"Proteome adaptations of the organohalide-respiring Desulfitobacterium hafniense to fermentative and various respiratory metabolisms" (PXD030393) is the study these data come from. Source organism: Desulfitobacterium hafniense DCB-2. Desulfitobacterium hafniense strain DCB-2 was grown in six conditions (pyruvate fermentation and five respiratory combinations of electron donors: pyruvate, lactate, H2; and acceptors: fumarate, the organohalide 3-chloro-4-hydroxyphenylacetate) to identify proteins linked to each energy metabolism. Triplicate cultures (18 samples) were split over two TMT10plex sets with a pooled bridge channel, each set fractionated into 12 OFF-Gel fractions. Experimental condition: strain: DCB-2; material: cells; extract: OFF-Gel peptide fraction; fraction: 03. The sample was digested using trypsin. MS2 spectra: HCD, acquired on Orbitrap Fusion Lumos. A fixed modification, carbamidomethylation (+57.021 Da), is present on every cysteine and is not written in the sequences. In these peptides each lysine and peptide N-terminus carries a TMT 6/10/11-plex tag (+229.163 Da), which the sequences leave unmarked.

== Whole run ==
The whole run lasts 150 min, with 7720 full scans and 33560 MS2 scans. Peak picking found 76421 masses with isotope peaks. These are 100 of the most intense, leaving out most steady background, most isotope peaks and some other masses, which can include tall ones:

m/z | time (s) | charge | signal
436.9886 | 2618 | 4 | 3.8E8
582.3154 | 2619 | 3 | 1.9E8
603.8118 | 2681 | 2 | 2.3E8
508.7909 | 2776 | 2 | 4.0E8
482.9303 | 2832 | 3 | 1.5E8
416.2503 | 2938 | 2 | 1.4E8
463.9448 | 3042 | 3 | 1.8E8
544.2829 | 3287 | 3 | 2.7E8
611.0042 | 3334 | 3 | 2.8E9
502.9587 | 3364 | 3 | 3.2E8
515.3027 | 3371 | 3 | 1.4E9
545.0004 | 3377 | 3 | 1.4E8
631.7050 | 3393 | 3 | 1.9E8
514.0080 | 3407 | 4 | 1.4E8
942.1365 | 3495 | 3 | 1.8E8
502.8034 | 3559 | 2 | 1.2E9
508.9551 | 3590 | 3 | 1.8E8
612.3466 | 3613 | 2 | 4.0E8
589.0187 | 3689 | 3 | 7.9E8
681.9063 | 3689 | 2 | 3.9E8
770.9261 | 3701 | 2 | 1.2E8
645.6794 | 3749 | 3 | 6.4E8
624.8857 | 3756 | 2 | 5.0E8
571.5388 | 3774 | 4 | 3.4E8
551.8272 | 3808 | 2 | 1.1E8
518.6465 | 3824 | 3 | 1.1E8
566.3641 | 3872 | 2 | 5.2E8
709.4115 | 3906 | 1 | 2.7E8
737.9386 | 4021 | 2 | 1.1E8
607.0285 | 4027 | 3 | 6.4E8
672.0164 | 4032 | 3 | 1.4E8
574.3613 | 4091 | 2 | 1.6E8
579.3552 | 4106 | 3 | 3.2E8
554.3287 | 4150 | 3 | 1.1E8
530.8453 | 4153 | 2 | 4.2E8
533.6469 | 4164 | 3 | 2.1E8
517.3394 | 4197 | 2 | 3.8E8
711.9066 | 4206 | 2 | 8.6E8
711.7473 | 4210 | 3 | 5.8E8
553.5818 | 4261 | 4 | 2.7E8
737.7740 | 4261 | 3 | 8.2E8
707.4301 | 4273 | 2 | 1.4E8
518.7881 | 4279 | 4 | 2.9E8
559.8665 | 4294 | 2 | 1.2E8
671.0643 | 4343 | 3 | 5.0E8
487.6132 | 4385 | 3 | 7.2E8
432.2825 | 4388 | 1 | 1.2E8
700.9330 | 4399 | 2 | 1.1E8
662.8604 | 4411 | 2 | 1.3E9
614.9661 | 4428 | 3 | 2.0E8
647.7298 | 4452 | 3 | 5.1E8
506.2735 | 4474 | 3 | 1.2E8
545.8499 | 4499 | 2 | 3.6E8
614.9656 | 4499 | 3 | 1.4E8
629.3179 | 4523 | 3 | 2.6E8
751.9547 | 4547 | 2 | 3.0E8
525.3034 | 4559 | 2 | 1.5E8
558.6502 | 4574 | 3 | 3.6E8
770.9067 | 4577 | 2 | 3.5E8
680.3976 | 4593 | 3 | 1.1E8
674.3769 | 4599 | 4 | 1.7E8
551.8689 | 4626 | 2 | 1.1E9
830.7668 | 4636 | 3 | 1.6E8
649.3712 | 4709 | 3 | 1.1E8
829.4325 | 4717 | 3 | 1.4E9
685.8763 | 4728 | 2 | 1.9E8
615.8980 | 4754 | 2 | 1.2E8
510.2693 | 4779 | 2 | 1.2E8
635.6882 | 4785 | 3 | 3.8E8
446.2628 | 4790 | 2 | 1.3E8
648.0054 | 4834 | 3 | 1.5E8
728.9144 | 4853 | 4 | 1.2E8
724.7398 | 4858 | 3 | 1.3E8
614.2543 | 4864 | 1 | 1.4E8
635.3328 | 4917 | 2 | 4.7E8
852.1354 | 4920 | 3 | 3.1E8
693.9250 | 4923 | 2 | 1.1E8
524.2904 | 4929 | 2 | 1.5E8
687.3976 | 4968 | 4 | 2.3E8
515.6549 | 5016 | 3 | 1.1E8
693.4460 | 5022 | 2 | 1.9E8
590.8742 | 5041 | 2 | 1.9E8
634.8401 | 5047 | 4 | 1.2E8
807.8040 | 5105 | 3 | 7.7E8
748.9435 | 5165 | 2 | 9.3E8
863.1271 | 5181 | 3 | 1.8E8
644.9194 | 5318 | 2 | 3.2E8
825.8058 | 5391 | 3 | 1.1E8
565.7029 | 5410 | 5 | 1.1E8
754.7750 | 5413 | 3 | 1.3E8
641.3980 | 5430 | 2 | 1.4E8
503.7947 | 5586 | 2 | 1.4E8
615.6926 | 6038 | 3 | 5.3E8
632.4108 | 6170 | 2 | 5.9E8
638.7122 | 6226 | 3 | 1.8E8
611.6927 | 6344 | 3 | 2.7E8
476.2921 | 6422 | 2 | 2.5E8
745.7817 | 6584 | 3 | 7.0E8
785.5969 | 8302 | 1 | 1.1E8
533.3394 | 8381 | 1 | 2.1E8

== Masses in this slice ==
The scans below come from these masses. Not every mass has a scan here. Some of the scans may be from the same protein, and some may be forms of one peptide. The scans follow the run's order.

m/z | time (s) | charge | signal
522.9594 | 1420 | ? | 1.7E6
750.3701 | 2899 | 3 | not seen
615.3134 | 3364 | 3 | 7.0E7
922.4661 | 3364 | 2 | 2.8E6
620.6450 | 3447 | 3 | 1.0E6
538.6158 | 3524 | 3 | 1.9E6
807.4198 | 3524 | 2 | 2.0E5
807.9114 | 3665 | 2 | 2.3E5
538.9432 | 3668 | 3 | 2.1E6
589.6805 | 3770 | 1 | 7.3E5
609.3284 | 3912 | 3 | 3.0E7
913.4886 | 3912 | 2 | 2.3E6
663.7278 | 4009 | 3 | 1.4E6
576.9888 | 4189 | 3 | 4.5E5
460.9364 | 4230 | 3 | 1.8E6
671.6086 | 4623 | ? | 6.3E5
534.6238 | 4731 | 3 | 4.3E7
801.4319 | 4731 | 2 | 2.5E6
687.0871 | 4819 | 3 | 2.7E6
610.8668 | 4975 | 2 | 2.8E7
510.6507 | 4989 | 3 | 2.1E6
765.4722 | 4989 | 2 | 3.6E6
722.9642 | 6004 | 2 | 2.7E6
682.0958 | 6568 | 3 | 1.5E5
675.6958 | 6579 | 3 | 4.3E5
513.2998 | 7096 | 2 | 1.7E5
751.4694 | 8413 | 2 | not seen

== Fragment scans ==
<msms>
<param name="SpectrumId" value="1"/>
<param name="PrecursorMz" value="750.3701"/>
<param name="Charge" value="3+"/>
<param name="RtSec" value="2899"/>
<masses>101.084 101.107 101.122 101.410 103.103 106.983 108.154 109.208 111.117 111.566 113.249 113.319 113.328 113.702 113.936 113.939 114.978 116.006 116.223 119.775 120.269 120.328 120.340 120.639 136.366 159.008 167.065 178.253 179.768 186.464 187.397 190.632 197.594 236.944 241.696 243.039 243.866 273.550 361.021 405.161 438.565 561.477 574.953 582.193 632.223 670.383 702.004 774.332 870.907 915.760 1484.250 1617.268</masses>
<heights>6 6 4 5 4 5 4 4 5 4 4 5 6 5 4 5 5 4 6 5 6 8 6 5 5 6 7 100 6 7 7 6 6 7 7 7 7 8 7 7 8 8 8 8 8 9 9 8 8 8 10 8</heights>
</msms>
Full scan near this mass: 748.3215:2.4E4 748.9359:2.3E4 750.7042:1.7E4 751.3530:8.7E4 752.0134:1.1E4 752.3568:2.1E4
Possible peptides: not identified

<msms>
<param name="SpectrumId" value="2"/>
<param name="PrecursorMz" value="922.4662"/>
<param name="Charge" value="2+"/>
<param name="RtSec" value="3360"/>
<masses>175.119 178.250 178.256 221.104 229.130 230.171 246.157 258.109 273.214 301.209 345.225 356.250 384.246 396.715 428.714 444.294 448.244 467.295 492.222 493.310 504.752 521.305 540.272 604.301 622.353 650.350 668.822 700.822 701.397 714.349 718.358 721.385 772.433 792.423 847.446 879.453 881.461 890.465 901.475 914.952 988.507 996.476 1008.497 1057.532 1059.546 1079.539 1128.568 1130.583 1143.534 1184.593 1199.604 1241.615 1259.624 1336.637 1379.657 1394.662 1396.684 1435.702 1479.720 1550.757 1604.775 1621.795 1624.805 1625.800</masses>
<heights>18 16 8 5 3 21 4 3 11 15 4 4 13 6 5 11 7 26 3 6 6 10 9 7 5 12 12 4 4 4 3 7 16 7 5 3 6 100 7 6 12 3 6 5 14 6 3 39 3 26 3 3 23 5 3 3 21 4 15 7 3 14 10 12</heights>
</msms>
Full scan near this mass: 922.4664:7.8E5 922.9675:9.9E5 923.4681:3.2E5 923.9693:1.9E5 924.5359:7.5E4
Possible peptides:
* AM(+15.99)HEAASEAQEVVAR (99%)
Labelled peaks:
y1 175.119
y2-NH3 229.130
cleaved tag 230.171
y2 246.157
a1 273.214
b1 301.209
y3 345.225
b2-CH4SO 384.246
y4 444.294
b2 448.244
b3-CH4SO 521.305
b4-CH4SO 650.350
b11^2 700.822
y6 701.397
b4 714.349
b5-CH4SO 721.385
y7 772.433
b6-CH4SO 792.423
b7-CH4SO 879.453
parent-CH4SO^2 890.465
y8 901.475
y9 988.507
b8-CH4SO 1008.497
y10 1059.546
b9-CH4SO 1079.539
y11 1130.583
b9 1143.534
y12-H2O 1241.615
y12 1259.624
b11-CH4SO 1336.637
y13-NH3 1379.657
y13 1396.684
b12-CH4SO 1435.702
y14-CH4SO 1479.720

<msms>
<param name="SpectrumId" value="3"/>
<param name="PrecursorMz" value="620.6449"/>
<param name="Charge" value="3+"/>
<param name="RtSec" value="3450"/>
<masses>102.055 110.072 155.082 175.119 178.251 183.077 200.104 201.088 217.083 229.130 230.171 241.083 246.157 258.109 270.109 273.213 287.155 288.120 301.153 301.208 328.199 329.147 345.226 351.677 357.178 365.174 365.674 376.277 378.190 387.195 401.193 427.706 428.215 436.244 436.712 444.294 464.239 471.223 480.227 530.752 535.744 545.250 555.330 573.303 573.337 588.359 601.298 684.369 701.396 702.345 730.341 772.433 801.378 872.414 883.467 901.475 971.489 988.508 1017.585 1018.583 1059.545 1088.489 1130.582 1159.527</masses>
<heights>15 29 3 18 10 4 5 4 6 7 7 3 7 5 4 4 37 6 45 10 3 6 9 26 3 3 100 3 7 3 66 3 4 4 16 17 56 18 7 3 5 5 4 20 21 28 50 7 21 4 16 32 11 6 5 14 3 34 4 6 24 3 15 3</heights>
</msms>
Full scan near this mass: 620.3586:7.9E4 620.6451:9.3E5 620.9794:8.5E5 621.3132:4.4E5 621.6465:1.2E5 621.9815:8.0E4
Relative to scan 2, the neutral mass is about 16.00 Da heavier. Recurring here: that scan's y3, y4, y6, y7, y8, y9, y10 and y11. Moved by the same mass: that scan's b2 to 464.239, b4 to 730.341, b9 to 1159.527.
Possible peptides:
* AM(+31.99)HEAASEAQEVVAR (90%)
Labelled peaks:
immonium E 102.055
immonium H 110.072
y1 175.119
int EA-H2O 183.077
int AQ 200.104
int EA 201.088
int SE 217.083
y2-NH3 229.130
cleaved tag 230.171
y2 246.157
int QE 258.109
int ASE-H2O 270.109
a1 273.213
int ASE 288.120
b3^2 301.153
b1 301.208
y3-NH3 328.199
int EAQ 329.147
y3 345.226
int QEV 357.178
b4^2 365.674
b5^2 401.193
b6-H2O^2 427.706
int AQEV 428.215
a2 436.244
b6^2 436.712
y4 444.294
b2 464.239
b7-H2O^2 471.223
b7^2 480.227
b8-H2O^2 535.744
y5-H2O 555.330
a3 573.303
y5 573.337
b3 601.298
y6-NH3 684.369
y6 701.396
a4 702.345
b4 730.341
y7 772.433
b5 801.378
b6 872.414
y8-H2O 883.467
y8 901.475
y9-NH3 971.489
y9 988.508
y10 1059.545
b8 1088.489
y11 1130.582
b9 1159.527

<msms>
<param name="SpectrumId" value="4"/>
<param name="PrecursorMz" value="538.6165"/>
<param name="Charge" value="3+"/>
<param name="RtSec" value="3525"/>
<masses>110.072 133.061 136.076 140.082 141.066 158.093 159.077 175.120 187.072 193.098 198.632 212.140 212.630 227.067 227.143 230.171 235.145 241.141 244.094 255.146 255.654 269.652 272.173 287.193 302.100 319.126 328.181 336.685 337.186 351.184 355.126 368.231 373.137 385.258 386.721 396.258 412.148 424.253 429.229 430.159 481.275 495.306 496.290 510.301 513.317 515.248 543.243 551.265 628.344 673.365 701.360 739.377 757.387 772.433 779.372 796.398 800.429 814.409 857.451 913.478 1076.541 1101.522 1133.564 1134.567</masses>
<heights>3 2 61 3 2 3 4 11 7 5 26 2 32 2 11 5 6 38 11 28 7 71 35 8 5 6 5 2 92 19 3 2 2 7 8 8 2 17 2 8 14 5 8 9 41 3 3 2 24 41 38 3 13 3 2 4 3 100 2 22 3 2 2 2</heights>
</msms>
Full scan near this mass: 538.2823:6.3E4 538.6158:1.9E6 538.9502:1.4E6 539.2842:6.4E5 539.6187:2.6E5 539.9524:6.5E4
Possible peptides:
* GHGGYVGEDQIPR (99%)
Labelled peaks:
immonium H 110.072
immonium Y 136.076
y1-NH3 158.093
int GE-CO 159.077
y1 175.120
int GE 187.072
b2^2 212.630
cleaved tag 230.171
b3^2 241.141
int DQ 244.094
y2-NH3 255.146
b4^2 269.652
y2 272.173
b1 287.193
int GED 302.100
b5^2 351.184
int EDQ-H2O 355.126
y3-NH3 368.231
int EDQ 373.137
y3 385.258
a2 396.258
b2 424.253
b7^2 429.229
int GEDQ 430.159
b3 481.275
y4-H2O 495.306
y4-NH3 496.290
y4 513.317
b9^2 551.265
y5 628.344
a5 673.365
b5 701.360
y6-H2O 739.377
y6 757.387
a6 772.433
y7-H2O 796.398
b6 800.429
y7 814.409
b7 857.451
y8 913.478
y9 1076.541
b9 1101.522
y10 1133.564
y10 iso1 1134.567

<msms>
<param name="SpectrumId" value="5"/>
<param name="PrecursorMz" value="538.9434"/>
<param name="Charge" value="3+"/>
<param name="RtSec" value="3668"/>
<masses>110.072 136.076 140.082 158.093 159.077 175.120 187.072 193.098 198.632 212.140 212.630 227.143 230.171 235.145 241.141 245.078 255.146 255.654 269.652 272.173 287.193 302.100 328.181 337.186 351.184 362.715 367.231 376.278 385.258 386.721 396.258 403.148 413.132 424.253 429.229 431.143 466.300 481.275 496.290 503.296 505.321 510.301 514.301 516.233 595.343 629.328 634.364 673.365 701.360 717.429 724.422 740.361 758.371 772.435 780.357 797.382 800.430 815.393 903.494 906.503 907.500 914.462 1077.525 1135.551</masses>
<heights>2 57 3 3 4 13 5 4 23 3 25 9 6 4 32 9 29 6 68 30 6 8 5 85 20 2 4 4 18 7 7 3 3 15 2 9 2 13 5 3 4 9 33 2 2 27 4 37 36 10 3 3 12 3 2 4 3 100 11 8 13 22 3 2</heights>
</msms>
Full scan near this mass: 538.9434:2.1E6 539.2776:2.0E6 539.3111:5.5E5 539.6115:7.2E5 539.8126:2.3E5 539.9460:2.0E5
Relative to scan 4, this peptide measures about 0.98 Da heavier. The peaks in common include that scan's b4^2, b5, b5^2, b6, b7^2, y1, y2 and y3. Shifted by that mass: scan 4's y4 to 514.301, y5 to 629.328, y6 to 758.371, y7 to 815.393, y8 to 914.462.
Possible peptides:
* GHGGYVGEDQ(+0.98)IPR (99%)
Labelled peaks:
immonium H 110.072
immonium Y 136.076
y1-NH3 158.093
int GE-CO 159.077
y1 175.120
int GE 187.072
b2^2 212.630
cleaved tag 230.171
b3^2 241.141
int ED 245.078
y2-NH3 255.146
b4^2 269.652
y2 272.173
b1 287.193
int GED 302.100
b5^2 351.184
y3 385.258
a2 396.258
b2 424.253
b7^2 429.229
int GEDQ(+0.98) 431.143
b3 481.275
y4-H2O 496.290
y4 514.301
y5 629.328
a5 673.365
b5 701.360
y6-H2O 740.361
y6 758.371
a6 772.435
y7-H2O 797.382
b6 800.430
y7 815.393
y8 914.462
y9 1077.525

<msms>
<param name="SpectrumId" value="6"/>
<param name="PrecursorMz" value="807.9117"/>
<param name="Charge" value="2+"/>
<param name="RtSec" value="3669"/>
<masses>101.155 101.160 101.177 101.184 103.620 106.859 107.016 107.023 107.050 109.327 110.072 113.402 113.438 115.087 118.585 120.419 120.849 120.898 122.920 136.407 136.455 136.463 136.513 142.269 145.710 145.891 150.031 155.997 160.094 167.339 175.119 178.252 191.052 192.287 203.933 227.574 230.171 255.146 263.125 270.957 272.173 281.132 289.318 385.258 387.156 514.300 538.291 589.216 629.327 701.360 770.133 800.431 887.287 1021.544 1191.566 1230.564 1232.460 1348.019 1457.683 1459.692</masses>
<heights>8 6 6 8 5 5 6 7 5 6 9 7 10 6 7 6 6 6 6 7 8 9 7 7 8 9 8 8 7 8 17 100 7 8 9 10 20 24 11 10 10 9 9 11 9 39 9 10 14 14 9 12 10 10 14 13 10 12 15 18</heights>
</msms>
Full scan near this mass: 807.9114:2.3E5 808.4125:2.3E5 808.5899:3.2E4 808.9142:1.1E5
The same neutral mass as scan 5, in a different charge state and at about the same time. Shared peaks include scan 5's b5, b6, y1, y2, y3, y4 and y5.
Possible peptides:
* GHGGYVGEDQ(+0.98)IPR (99%)
Labelled peaks:
immonium H 110.072
y1 175.119
cleaved tag 230.171
y2-NH3 255.146
y2 272.173
y3 385.258
y4 514.300
b4 538.291
y5 629.327
b5 701.360
b6 800.431
y11 1191.566
b10 1230.564

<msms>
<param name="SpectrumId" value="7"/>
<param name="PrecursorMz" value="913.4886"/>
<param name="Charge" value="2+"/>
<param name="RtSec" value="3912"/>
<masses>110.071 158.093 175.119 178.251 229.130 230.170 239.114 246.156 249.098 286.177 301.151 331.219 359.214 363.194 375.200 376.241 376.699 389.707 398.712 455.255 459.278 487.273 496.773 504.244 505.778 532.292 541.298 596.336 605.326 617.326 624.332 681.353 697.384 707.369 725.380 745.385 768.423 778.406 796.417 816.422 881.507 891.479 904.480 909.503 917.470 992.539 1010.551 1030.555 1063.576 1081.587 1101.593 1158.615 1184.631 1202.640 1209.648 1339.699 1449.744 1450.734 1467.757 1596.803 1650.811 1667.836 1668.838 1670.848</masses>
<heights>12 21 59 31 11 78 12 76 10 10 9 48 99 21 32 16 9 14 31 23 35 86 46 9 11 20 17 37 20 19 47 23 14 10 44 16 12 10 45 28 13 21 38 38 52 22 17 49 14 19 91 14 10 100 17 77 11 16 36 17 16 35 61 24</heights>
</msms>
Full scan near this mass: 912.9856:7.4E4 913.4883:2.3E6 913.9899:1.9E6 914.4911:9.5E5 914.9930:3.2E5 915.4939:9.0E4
Possible peptides:
* EQHTALTAQLEEAR (99%)
Labelled peaks:
immonium H 110.071
y1-NH3 158.093
y1 175.119
y2-NH3 229.130
cleaved tag 230.170
int HT 239.114
y2 246.156
int TAL 286.177
int TAQ 301.151
a1 331.219
b1 359.214
y3 375.200
a2 459.278
b2 487.273
b7-H2O^2 496.773
y4 504.244
b7^2 505.778
b8-H2O^2 532.292
b8^2 541.298
a3 596.336
b9^2 605.326
y5 617.326
b3 624.332
a4 697.384
b4-H2O 707.369
b4 725.380
y6 745.385
a5 768.423
b5-H2O 778.406
b5 796.417
y7 816.422
a6 881.507
parent-H2O^2 904.480
b6 909.503
y8 917.470
b7-H2O 992.539
b7 1010.551
y9 1030.555
b8-H2O 1063.576
b8 1081.587
y10 1101.593
y11-H2O 1184.631
y11 1202.640
b9 1209.648
y12 1339.699
y13-H2O 1449.744
y13-NH3 1450.734
y13 1467.757

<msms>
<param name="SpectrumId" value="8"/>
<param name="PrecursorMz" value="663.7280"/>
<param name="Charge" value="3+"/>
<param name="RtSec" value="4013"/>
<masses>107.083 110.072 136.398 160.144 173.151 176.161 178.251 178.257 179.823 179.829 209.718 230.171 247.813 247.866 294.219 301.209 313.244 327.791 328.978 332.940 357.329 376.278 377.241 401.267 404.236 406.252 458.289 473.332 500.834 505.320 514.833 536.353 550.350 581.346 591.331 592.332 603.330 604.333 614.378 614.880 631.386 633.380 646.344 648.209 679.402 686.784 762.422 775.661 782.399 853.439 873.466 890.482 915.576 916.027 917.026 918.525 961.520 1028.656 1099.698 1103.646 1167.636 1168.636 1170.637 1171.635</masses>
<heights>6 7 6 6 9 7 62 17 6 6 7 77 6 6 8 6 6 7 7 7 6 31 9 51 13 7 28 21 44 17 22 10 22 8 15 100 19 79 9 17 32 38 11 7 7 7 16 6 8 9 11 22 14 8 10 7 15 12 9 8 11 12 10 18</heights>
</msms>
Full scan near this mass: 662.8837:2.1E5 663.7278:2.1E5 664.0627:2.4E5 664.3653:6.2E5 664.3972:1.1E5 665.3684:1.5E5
Possible peptides:
* KVDNLAQEGAQ(+0.98)K (99%)
Labelled peaks:
cleaved tag 230.171
b1^2 294.219
y1 376.278
b3^2 401.267
b4^2 458.289
y2 505.320
b5^2 514.833
b6^2 550.350
b7^2 614.378
y4 633.380
y5 762.422
y6 890.482
b4 915.576
y7 961.520
b5 1028.656
b6 1099.698
y9-H2O 1170.637

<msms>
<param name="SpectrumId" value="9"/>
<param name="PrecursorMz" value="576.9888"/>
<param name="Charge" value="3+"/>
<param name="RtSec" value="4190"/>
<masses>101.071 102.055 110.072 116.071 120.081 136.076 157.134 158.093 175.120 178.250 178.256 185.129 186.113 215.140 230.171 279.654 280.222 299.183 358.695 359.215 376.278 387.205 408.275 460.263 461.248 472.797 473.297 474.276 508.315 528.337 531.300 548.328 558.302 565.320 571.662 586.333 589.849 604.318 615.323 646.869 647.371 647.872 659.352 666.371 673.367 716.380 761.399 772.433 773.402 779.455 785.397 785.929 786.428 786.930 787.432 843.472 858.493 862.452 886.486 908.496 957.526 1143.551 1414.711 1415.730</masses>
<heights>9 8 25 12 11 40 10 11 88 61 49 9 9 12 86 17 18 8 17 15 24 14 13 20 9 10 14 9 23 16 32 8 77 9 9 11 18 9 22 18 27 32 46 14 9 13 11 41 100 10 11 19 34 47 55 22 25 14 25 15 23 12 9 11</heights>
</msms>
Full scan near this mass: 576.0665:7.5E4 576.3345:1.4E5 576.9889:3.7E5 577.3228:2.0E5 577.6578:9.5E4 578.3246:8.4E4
Possible peptides:
* ETAQGGLAITPTGQR (99%)
Labelled peaks:
immonium Q 101.071
immonium E 102.055
y1-NH3 158.093
y1 175.120
cleaved tag 230.171
y5^2 279.654
b1 359.215
b2 460.263
y4 461.248
b3 531.300
y5 558.302
b4 659.352
b5 716.380
y7 772.433
b6 773.402
y8 843.472
a7 858.493
b7 886.486
b8 957.526

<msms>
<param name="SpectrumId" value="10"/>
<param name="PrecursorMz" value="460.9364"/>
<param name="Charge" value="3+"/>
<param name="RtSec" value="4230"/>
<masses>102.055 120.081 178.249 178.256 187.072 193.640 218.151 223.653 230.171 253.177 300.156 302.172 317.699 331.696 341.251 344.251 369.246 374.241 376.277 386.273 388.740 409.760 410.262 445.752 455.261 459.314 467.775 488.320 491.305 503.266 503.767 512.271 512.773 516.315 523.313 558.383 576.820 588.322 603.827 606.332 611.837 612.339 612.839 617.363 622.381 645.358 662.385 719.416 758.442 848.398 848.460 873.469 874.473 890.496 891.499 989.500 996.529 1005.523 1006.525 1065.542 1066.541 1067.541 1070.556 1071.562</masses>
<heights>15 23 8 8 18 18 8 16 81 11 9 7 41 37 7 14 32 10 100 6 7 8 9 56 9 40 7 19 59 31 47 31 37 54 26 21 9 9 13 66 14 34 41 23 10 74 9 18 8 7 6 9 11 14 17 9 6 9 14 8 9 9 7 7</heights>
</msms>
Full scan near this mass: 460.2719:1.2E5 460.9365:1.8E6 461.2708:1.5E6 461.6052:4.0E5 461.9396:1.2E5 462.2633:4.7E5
Possible peptides:
* RFELDDK (99%)
Labelled peaks:
immonium E 102.055
immonium F 120.081
b1^2 193.640
cleaved tag 230.171
b3^2 331.696
y1 376.277
b1 386.273
b5^2 445.752
parent-NH3^3 455.261
y2 491.305
b6^2 503.266
b2-NH3 516.315
y3-H2O 588.322
y3 606.332
b3-NH3 645.358
b3 662.385
y4 719.416
b4-NH3 758.442
y5 848.460
b5-NH3 873.469
b5 890.496
b6 1005.523

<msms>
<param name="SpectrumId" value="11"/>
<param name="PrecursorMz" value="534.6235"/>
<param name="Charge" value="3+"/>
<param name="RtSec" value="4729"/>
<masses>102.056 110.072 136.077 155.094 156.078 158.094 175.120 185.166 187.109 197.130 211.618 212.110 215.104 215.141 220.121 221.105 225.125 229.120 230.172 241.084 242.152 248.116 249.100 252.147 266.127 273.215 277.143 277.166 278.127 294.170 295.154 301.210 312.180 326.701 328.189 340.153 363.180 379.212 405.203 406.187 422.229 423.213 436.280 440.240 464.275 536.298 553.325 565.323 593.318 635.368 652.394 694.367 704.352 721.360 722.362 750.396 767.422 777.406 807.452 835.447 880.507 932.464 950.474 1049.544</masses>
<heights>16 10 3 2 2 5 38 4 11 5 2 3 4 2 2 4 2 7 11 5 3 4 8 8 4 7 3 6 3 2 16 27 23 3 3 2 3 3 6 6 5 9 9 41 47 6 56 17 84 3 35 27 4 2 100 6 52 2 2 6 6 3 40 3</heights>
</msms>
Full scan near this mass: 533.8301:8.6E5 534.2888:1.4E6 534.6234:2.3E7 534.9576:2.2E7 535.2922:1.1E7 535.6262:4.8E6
Possible peptides:
* AYEEIDVLQHR (99%)
Labelled peaks:
immonium E 102.056
immonium H 110.072
immonium Y 136.077
y1-NH3 158.094
y1 175.120
int DV-CO 187.109
y3-NH3^2 212.110
int DV 215.104
int ID 229.120
cleaved tag 230.172
int LQ 242.152
int QH 266.127
a1 273.215
y4^2 277.166
y2-H2O 294.170
y2-NH3 295.154
b1 301.210
y2 312.180
y5^2 326.701
int IDV 328.189
int LQH 379.212
y3-H2O 422.229
y3-NH3 423.213
a2 436.280
y3 440.240
b2 464.275
y4-NH3 536.298
y4 553.325
a3 565.323
b3 593.318
y5-NH3 635.368
y5 652.394
a4 694.367
b4-H2O 704.352
b4 722.362
y6-NH3 750.396
y6 767.422
a5 807.452
b5 835.447
y7 880.507
b6-H2O 932.464
b6 950.474
b7 1049.544

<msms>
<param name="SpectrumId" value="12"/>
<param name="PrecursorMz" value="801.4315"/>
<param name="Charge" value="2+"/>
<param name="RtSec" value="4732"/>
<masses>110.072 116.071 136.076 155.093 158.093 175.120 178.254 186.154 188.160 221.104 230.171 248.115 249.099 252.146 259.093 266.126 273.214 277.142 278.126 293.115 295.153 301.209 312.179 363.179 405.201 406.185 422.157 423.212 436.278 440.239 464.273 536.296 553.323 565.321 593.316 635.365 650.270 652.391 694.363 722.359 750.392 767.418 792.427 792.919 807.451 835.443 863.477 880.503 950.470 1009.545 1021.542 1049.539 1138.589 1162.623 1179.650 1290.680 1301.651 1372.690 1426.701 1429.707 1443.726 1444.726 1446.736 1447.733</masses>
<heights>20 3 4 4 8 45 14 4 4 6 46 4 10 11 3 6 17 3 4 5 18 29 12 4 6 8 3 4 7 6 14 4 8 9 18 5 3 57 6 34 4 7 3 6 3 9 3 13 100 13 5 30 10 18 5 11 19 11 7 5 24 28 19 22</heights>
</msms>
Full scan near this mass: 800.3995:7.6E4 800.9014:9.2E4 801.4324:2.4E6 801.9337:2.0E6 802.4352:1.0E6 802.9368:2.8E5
The same neutral mass as scan 11, at another charge and at about the same time. Shared peaks include scan 11's b7, y1, y2, y3, y4, y5, y6 and y7.
Possible peptides:
* AYEEIDVLQHR (99%)
Labelled peaks:
immonium H 110.072
immonium Y 136.076
y1-NH3 158.093
y1 175.120
cleaved tag 230.171
int EE 259.093
int QH 266.126
a1 273.214
int YE 293.115
y2-NH3 295.153
b1 301.209
y2 312.179
int YEE 422.157
y3-NH3 423.212
a2 436.278
y3 440.239
b2 464.273
y4-NH3 536.296
y4 553.323
a3 565.321
b3 593.316
y5-NH3 635.365
y5 652.391
a4 694.363
b4 722.359
y6-NH3 750.392
y6 767.418
parent-H2O^2 792.427
parent-NH3^2 792.919
a5 807.451
b5 835.443
y7-NH3 863.477
y7 880.503
b6 950.470
y8 1009.545
a7 1021.542
b7 1049.539
y9 1138.589
b8 1162.623
b9 1290.680
y10 1301.651

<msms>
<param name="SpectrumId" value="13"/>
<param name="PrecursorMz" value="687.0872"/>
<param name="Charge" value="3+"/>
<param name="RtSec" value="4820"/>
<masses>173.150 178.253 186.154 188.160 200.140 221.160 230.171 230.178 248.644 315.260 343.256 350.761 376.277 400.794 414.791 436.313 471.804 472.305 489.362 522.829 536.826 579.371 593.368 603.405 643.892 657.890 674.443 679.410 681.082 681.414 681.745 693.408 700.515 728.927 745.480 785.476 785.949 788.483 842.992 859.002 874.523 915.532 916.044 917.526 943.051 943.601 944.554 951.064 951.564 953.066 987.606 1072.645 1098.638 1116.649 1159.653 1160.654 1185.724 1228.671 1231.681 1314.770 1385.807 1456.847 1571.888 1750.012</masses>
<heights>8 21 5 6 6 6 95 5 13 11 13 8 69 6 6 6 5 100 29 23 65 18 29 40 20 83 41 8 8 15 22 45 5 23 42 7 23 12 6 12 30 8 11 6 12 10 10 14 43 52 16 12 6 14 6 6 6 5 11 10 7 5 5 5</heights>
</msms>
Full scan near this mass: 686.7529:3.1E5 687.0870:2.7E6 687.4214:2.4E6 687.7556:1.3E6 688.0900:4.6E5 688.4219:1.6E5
Possible peptides:
* IKQDELEAANIK (99%)
Labelled peaks:
cleaved tag 230.171
a1 315.260
b1 343.256
b2^2 350.761
y1 376.277
b3^2 414.791
b4^2 472.305
y2 489.362
b5^2 536.826
b6^2 593.368
y3 603.405
b7^2 657.890
y4 674.443
parent-H2O^3 681.082
parent-NH3^3 681.414
parent-NH3^3 iso1 681.745
b8^2 693.408
b2 700.515
b9^2 728.927
y5 745.480
b10^2 785.949
y11^2 859.002
y6 874.523
b4 943.601
y7 987.606
b5 1072.645
y8-H2O 1098.638
y8 1116.649
b6 1185.724
y9 1231.681
b7 1314.770
b8 1385.807
b9 1456.847

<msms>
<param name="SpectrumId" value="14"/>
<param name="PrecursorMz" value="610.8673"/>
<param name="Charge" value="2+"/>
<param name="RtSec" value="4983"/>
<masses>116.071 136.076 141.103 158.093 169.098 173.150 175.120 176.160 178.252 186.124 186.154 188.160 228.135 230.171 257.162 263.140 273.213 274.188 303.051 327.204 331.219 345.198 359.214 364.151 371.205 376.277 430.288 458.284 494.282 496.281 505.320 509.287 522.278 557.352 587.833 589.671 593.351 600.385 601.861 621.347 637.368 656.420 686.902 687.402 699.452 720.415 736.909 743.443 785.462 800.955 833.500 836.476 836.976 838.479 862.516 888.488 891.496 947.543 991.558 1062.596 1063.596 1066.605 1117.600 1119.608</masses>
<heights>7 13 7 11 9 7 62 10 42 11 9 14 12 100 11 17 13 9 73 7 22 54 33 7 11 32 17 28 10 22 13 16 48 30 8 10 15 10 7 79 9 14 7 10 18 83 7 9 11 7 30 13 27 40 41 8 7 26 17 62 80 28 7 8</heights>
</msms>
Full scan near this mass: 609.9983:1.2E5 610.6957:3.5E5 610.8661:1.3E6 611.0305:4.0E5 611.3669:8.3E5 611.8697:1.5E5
Possible peptides:
* EYVVLNVR (99%)
Labelled peaks:
immonium Y 136.076
y1-NH3 158.093
y1 175.120
cleaved tag 230.171
y2-NH3 257.162
y2 274.188
int VLN 327.204
a1 331.219
b1 359.214
y3-NH3 371.205
a2 494.282
b2 522.278
a3 593.351
y5 600.385
parent-H2O^2 601.861
b3 621.347
y6 699.452
b4 720.415
b5 833.500
y7 862.516
b6 947.543

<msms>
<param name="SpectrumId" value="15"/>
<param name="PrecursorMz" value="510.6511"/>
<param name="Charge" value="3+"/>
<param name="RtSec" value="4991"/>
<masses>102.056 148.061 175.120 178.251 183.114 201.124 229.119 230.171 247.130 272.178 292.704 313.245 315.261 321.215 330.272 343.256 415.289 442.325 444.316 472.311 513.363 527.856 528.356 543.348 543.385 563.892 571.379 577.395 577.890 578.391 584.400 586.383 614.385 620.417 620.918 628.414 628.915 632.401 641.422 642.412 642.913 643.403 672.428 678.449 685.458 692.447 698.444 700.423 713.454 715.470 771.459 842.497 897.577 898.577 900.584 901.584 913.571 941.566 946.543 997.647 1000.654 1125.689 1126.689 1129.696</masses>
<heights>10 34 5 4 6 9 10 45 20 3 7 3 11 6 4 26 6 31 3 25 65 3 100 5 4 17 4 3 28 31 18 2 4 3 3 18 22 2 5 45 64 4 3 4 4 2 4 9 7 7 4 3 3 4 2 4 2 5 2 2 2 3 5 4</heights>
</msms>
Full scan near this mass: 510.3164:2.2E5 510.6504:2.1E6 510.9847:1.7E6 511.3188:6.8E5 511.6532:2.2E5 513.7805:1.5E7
Possible peptides:
* IVAAGGKVEVE (99%)
Labelled peaks:
immonium E 102.056
y1 148.061
y2-H2O 229.119
cleaved tag 230.171
y2 247.130
a1 315.261
b1 343.256
int GK 415.289
b2 442.325
int GGK 472.311
b3 513.363
b7^2 528.356
int AGGK 543.348
int GGKV 571.379
b8^2 577.890
b8^2 iso1 578.391
b4 584.400
int KVE 586.383
b5 641.422
b9^2 642.412
b9^2 iso1 642.913
int GKVE 643.403
b6 698.444
y7 946.543

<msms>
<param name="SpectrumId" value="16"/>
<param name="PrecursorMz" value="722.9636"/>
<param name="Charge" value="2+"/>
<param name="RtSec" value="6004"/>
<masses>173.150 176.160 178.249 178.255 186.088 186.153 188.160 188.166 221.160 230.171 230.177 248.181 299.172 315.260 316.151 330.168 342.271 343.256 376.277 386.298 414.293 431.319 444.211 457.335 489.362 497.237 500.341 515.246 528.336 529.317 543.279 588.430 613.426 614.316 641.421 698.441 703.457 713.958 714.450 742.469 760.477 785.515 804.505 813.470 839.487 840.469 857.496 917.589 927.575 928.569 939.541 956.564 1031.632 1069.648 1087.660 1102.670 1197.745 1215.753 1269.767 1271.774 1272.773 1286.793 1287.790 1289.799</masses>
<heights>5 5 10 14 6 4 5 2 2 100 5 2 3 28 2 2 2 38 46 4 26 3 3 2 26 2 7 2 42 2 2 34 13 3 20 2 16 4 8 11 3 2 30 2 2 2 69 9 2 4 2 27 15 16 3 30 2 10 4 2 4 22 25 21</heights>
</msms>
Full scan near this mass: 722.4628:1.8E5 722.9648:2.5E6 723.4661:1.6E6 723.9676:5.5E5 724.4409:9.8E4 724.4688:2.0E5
Possible peptides:
* IANITDVIK (99%)
Labelled peaks:
int AN 186.088
cleaved tag 230.171
int ANI 299.172
a1 315.260
int TDV 316.151
int ITD 330.168
b1 343.256
y1 376.277
a2 386.298
b2 414.293
int NITD 444.211
y2 489.362
a3 500.341
b3 528.336
y3 588.430
a4 613.426
b4 641.421
y4 703.457
parent-H2O^2 713.958
parent-NH3^2 714.450
b5 742.469
y5 804.505
b6-H2O 839.487
b6-NH3 840.469
b6 857.496
y6 917.589
a7 928.569
b7-NH3 939.541
b7 956.564
y7 1031.632
b8 1069.648
y8 1102.670

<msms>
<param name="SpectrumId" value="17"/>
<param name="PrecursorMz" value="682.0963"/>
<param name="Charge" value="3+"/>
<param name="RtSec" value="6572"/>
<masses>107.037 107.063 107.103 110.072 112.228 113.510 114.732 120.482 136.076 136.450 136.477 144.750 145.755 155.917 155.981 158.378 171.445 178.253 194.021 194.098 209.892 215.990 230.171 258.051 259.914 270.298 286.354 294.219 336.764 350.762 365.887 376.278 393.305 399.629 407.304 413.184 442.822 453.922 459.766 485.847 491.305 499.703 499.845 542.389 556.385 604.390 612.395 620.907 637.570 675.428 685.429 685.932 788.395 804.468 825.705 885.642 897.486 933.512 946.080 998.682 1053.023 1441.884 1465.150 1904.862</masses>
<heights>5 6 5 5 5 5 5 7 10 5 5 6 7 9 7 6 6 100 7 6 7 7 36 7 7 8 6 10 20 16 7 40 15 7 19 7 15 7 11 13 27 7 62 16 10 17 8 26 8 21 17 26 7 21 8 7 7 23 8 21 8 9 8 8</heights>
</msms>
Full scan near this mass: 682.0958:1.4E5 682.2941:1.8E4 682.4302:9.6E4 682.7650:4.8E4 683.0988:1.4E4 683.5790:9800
Possible peptides:
* KLLANIEEALDK (99%)
Labelled peaks:
cleaved tag 230.171
b1^2 294.219
b2^2 350.762
y1 376.278
b3^2 407.304
b4^2 442.822
y2 491.305
b5^2 499.845
b6^2 556.385
y3 604.390
b7-NH3^2 612.395
b7^2 620.907
y4 675.428
b8^2 685.429
b8^2 iso1 685.932
y5 804.468
y6 933.512
b5 998.682

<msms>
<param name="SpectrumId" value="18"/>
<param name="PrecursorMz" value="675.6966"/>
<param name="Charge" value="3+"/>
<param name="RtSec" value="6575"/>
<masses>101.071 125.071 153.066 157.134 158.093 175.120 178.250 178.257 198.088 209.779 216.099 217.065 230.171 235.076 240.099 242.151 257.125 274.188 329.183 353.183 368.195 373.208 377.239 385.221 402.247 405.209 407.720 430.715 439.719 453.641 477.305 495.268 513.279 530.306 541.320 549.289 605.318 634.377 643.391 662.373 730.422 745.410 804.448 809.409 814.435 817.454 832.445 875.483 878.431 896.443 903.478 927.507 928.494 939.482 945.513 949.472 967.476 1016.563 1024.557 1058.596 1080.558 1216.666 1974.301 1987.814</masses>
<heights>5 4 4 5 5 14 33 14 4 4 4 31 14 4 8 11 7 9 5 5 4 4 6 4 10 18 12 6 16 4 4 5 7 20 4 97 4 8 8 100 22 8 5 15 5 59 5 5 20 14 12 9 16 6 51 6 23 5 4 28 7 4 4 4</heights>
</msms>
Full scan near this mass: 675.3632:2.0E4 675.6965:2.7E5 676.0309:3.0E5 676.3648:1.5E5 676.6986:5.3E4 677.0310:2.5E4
Possible peptides:
* FGDIM(+15.99)SAIQSSIQQVR (99%)
Labelled peaks:
immonium Q 101.071
y1-NH3 158.093
y1 175.120
int QS-H2O 198.088
int QS 216.099
int M(+15.99)S-H2O 217.065
cleaved tag 230.171
int M(+15.99)S 235.076
int IQ 242.151
int QQ 257.125
y2 274.188
int IQS 329.183
b1 377.239
y3-NH3 385.221
y3 402.247
y4-NH3 513.279
y4 530.306
b3 549.289
a4 634.377
y5 643.391
b4 662.373
y6 730.422
b5-CH4SO 745.410
b5 809.409
y7 817.454
b6-CH4SO 832.445
b6-H2O 878.431
b6 896.443
b7-CH4SO 903.478
y8-H2O 927.507
y8-NH3 928.494
a7 939.482
y8 945.513
b7-H2O 949.472
b7 967.476
b8-CH4SO 1016.563
y9 1058.596
b8 1080.558
y11 1216.666

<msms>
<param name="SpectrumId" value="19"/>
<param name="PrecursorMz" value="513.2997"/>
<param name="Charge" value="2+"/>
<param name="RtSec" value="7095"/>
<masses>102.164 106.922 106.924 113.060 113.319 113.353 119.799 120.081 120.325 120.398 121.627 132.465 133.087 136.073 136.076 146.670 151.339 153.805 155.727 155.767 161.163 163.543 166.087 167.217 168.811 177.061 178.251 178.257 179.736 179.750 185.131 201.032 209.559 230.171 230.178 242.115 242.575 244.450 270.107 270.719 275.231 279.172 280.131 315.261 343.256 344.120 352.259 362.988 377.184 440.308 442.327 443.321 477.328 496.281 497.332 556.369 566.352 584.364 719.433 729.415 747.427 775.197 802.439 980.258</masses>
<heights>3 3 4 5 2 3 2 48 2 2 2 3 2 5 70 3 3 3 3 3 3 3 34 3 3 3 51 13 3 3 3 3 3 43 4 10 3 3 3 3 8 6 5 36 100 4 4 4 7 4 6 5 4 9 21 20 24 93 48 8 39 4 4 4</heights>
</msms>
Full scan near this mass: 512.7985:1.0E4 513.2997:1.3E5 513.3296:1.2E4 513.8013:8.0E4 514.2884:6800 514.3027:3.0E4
Possible peptides:
* LPGSYLF (95%)
Labelled peaks:
immonium F 120.081
immonium Y 136.076
y1 166.087
cleaved tag 230.171
int PGS 242.115
y2 279.172
a1 315.261
b1 343.256
b2 440.308
b3 497.332
a4 556.369
b4-H2O 566.352
b4 584.364
a5 719.433
b5-H2O 729.415
b5 747.427

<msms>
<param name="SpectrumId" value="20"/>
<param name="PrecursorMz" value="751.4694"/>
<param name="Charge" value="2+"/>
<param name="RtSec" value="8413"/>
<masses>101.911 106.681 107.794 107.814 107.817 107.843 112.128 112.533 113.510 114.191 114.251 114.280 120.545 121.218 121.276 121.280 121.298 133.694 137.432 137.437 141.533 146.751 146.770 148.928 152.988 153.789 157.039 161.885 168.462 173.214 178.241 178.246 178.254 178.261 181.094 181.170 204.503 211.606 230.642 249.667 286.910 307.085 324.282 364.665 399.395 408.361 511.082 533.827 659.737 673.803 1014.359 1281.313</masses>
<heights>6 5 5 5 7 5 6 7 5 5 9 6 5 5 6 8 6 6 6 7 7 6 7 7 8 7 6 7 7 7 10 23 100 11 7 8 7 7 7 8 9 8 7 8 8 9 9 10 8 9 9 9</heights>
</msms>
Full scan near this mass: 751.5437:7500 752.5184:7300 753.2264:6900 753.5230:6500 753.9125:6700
Possible peptides: no reliable match

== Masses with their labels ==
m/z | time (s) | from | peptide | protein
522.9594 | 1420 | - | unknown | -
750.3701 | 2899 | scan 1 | unknown | -
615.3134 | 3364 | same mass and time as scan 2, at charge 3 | AM(+15.99)HEAASEAQEVVAR | Methyl-accepting chemotaxis sensory transducer (B8FVJ6)
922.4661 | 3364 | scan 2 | AM(+15.99)HEAASEAQEVVAR | Methyl-accepting chemotaxis sensory transducer (B8FVJ6)
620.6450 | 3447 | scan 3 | AM(+31.99)HEAASEAQEVVAR | Methyl-accepting chemotaxis sensory transducer (B8FVJ6)
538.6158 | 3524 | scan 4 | GHGGYVGEDQIPR | menB
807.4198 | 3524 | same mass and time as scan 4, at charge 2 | GHGGYVGEDQIPR | menB
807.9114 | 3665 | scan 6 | GHGGYVGEDQ(+0.98)IPR | menB
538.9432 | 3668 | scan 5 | GHGGYVGEDQ(+0.98)IPR | menB
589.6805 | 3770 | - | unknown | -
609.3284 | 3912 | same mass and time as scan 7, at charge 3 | EQHTALTAQLEEAR | DUF881 domain-containing protein (B8FZD3)
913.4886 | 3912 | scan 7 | EQHTALTAQLEEAR | DUF881 domain-containing protein (B8FZD3)
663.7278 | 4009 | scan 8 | KVDNLAQEGAQ(+0.98)K | Methyl-accepting chemotaxis sensory transducer (B8FVJ6)
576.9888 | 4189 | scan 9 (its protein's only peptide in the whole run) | ETAQGGLAITPTGQR | L-serine dehydratase (B8FS63) (rests on one peptide)
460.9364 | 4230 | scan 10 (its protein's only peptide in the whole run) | RFELDDK | ABC transporter related (B8G2K1) (rests on one peptide)
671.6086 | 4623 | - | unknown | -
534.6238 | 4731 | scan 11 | AYEEIDVLQHR | Methyl-accepting chemotaxis sensory transducer (B8FVJ6)
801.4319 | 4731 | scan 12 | AYEEIDVLQHR | Methyl-accepting chemotaxis sensory transducer (B8FVJ6)
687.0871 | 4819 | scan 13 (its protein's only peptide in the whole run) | IKQDELEAANIK | Circadian input-output histidine kinase CikA (B8G222) (rests on one peptide)
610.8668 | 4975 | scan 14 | EYVVLNVR | rplO
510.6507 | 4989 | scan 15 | IVAAGGKVEVE | rplO
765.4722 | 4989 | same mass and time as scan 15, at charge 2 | IVAAGGKVEVE | rplO
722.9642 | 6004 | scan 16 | IANITDVIK | Methyl-accepting chemotaxis sensory transducer (B8FVJ6)
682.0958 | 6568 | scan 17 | KLLANIEEALDK | Citrate lyase alpha chain (B8FTX1)
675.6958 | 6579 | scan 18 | FGDIM(+15.99)SAIQSSIQQVR | Methyl-accepting chemotaxis sensory transducer (B8FVJ6)
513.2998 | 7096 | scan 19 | LPGSYLF | dapL
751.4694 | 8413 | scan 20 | unknown | -

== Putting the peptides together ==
- Scans 2, 3, 8, 11, 12, 16 and 18: 5 peptides of Methyl-accepting chemotaxis sensory transducer (Dhaf_4393, B8FVJ6). These scans cover residues 173-183, 225-236, 268-276 and 348-378 of its 415 residues.
- Scans 14 and 15: 2 peptides of Large ribosomal subunit protein uL15 (rplO, B8G1Y5). These scans cover residues 73-80 and 137-147 of its 147 residues.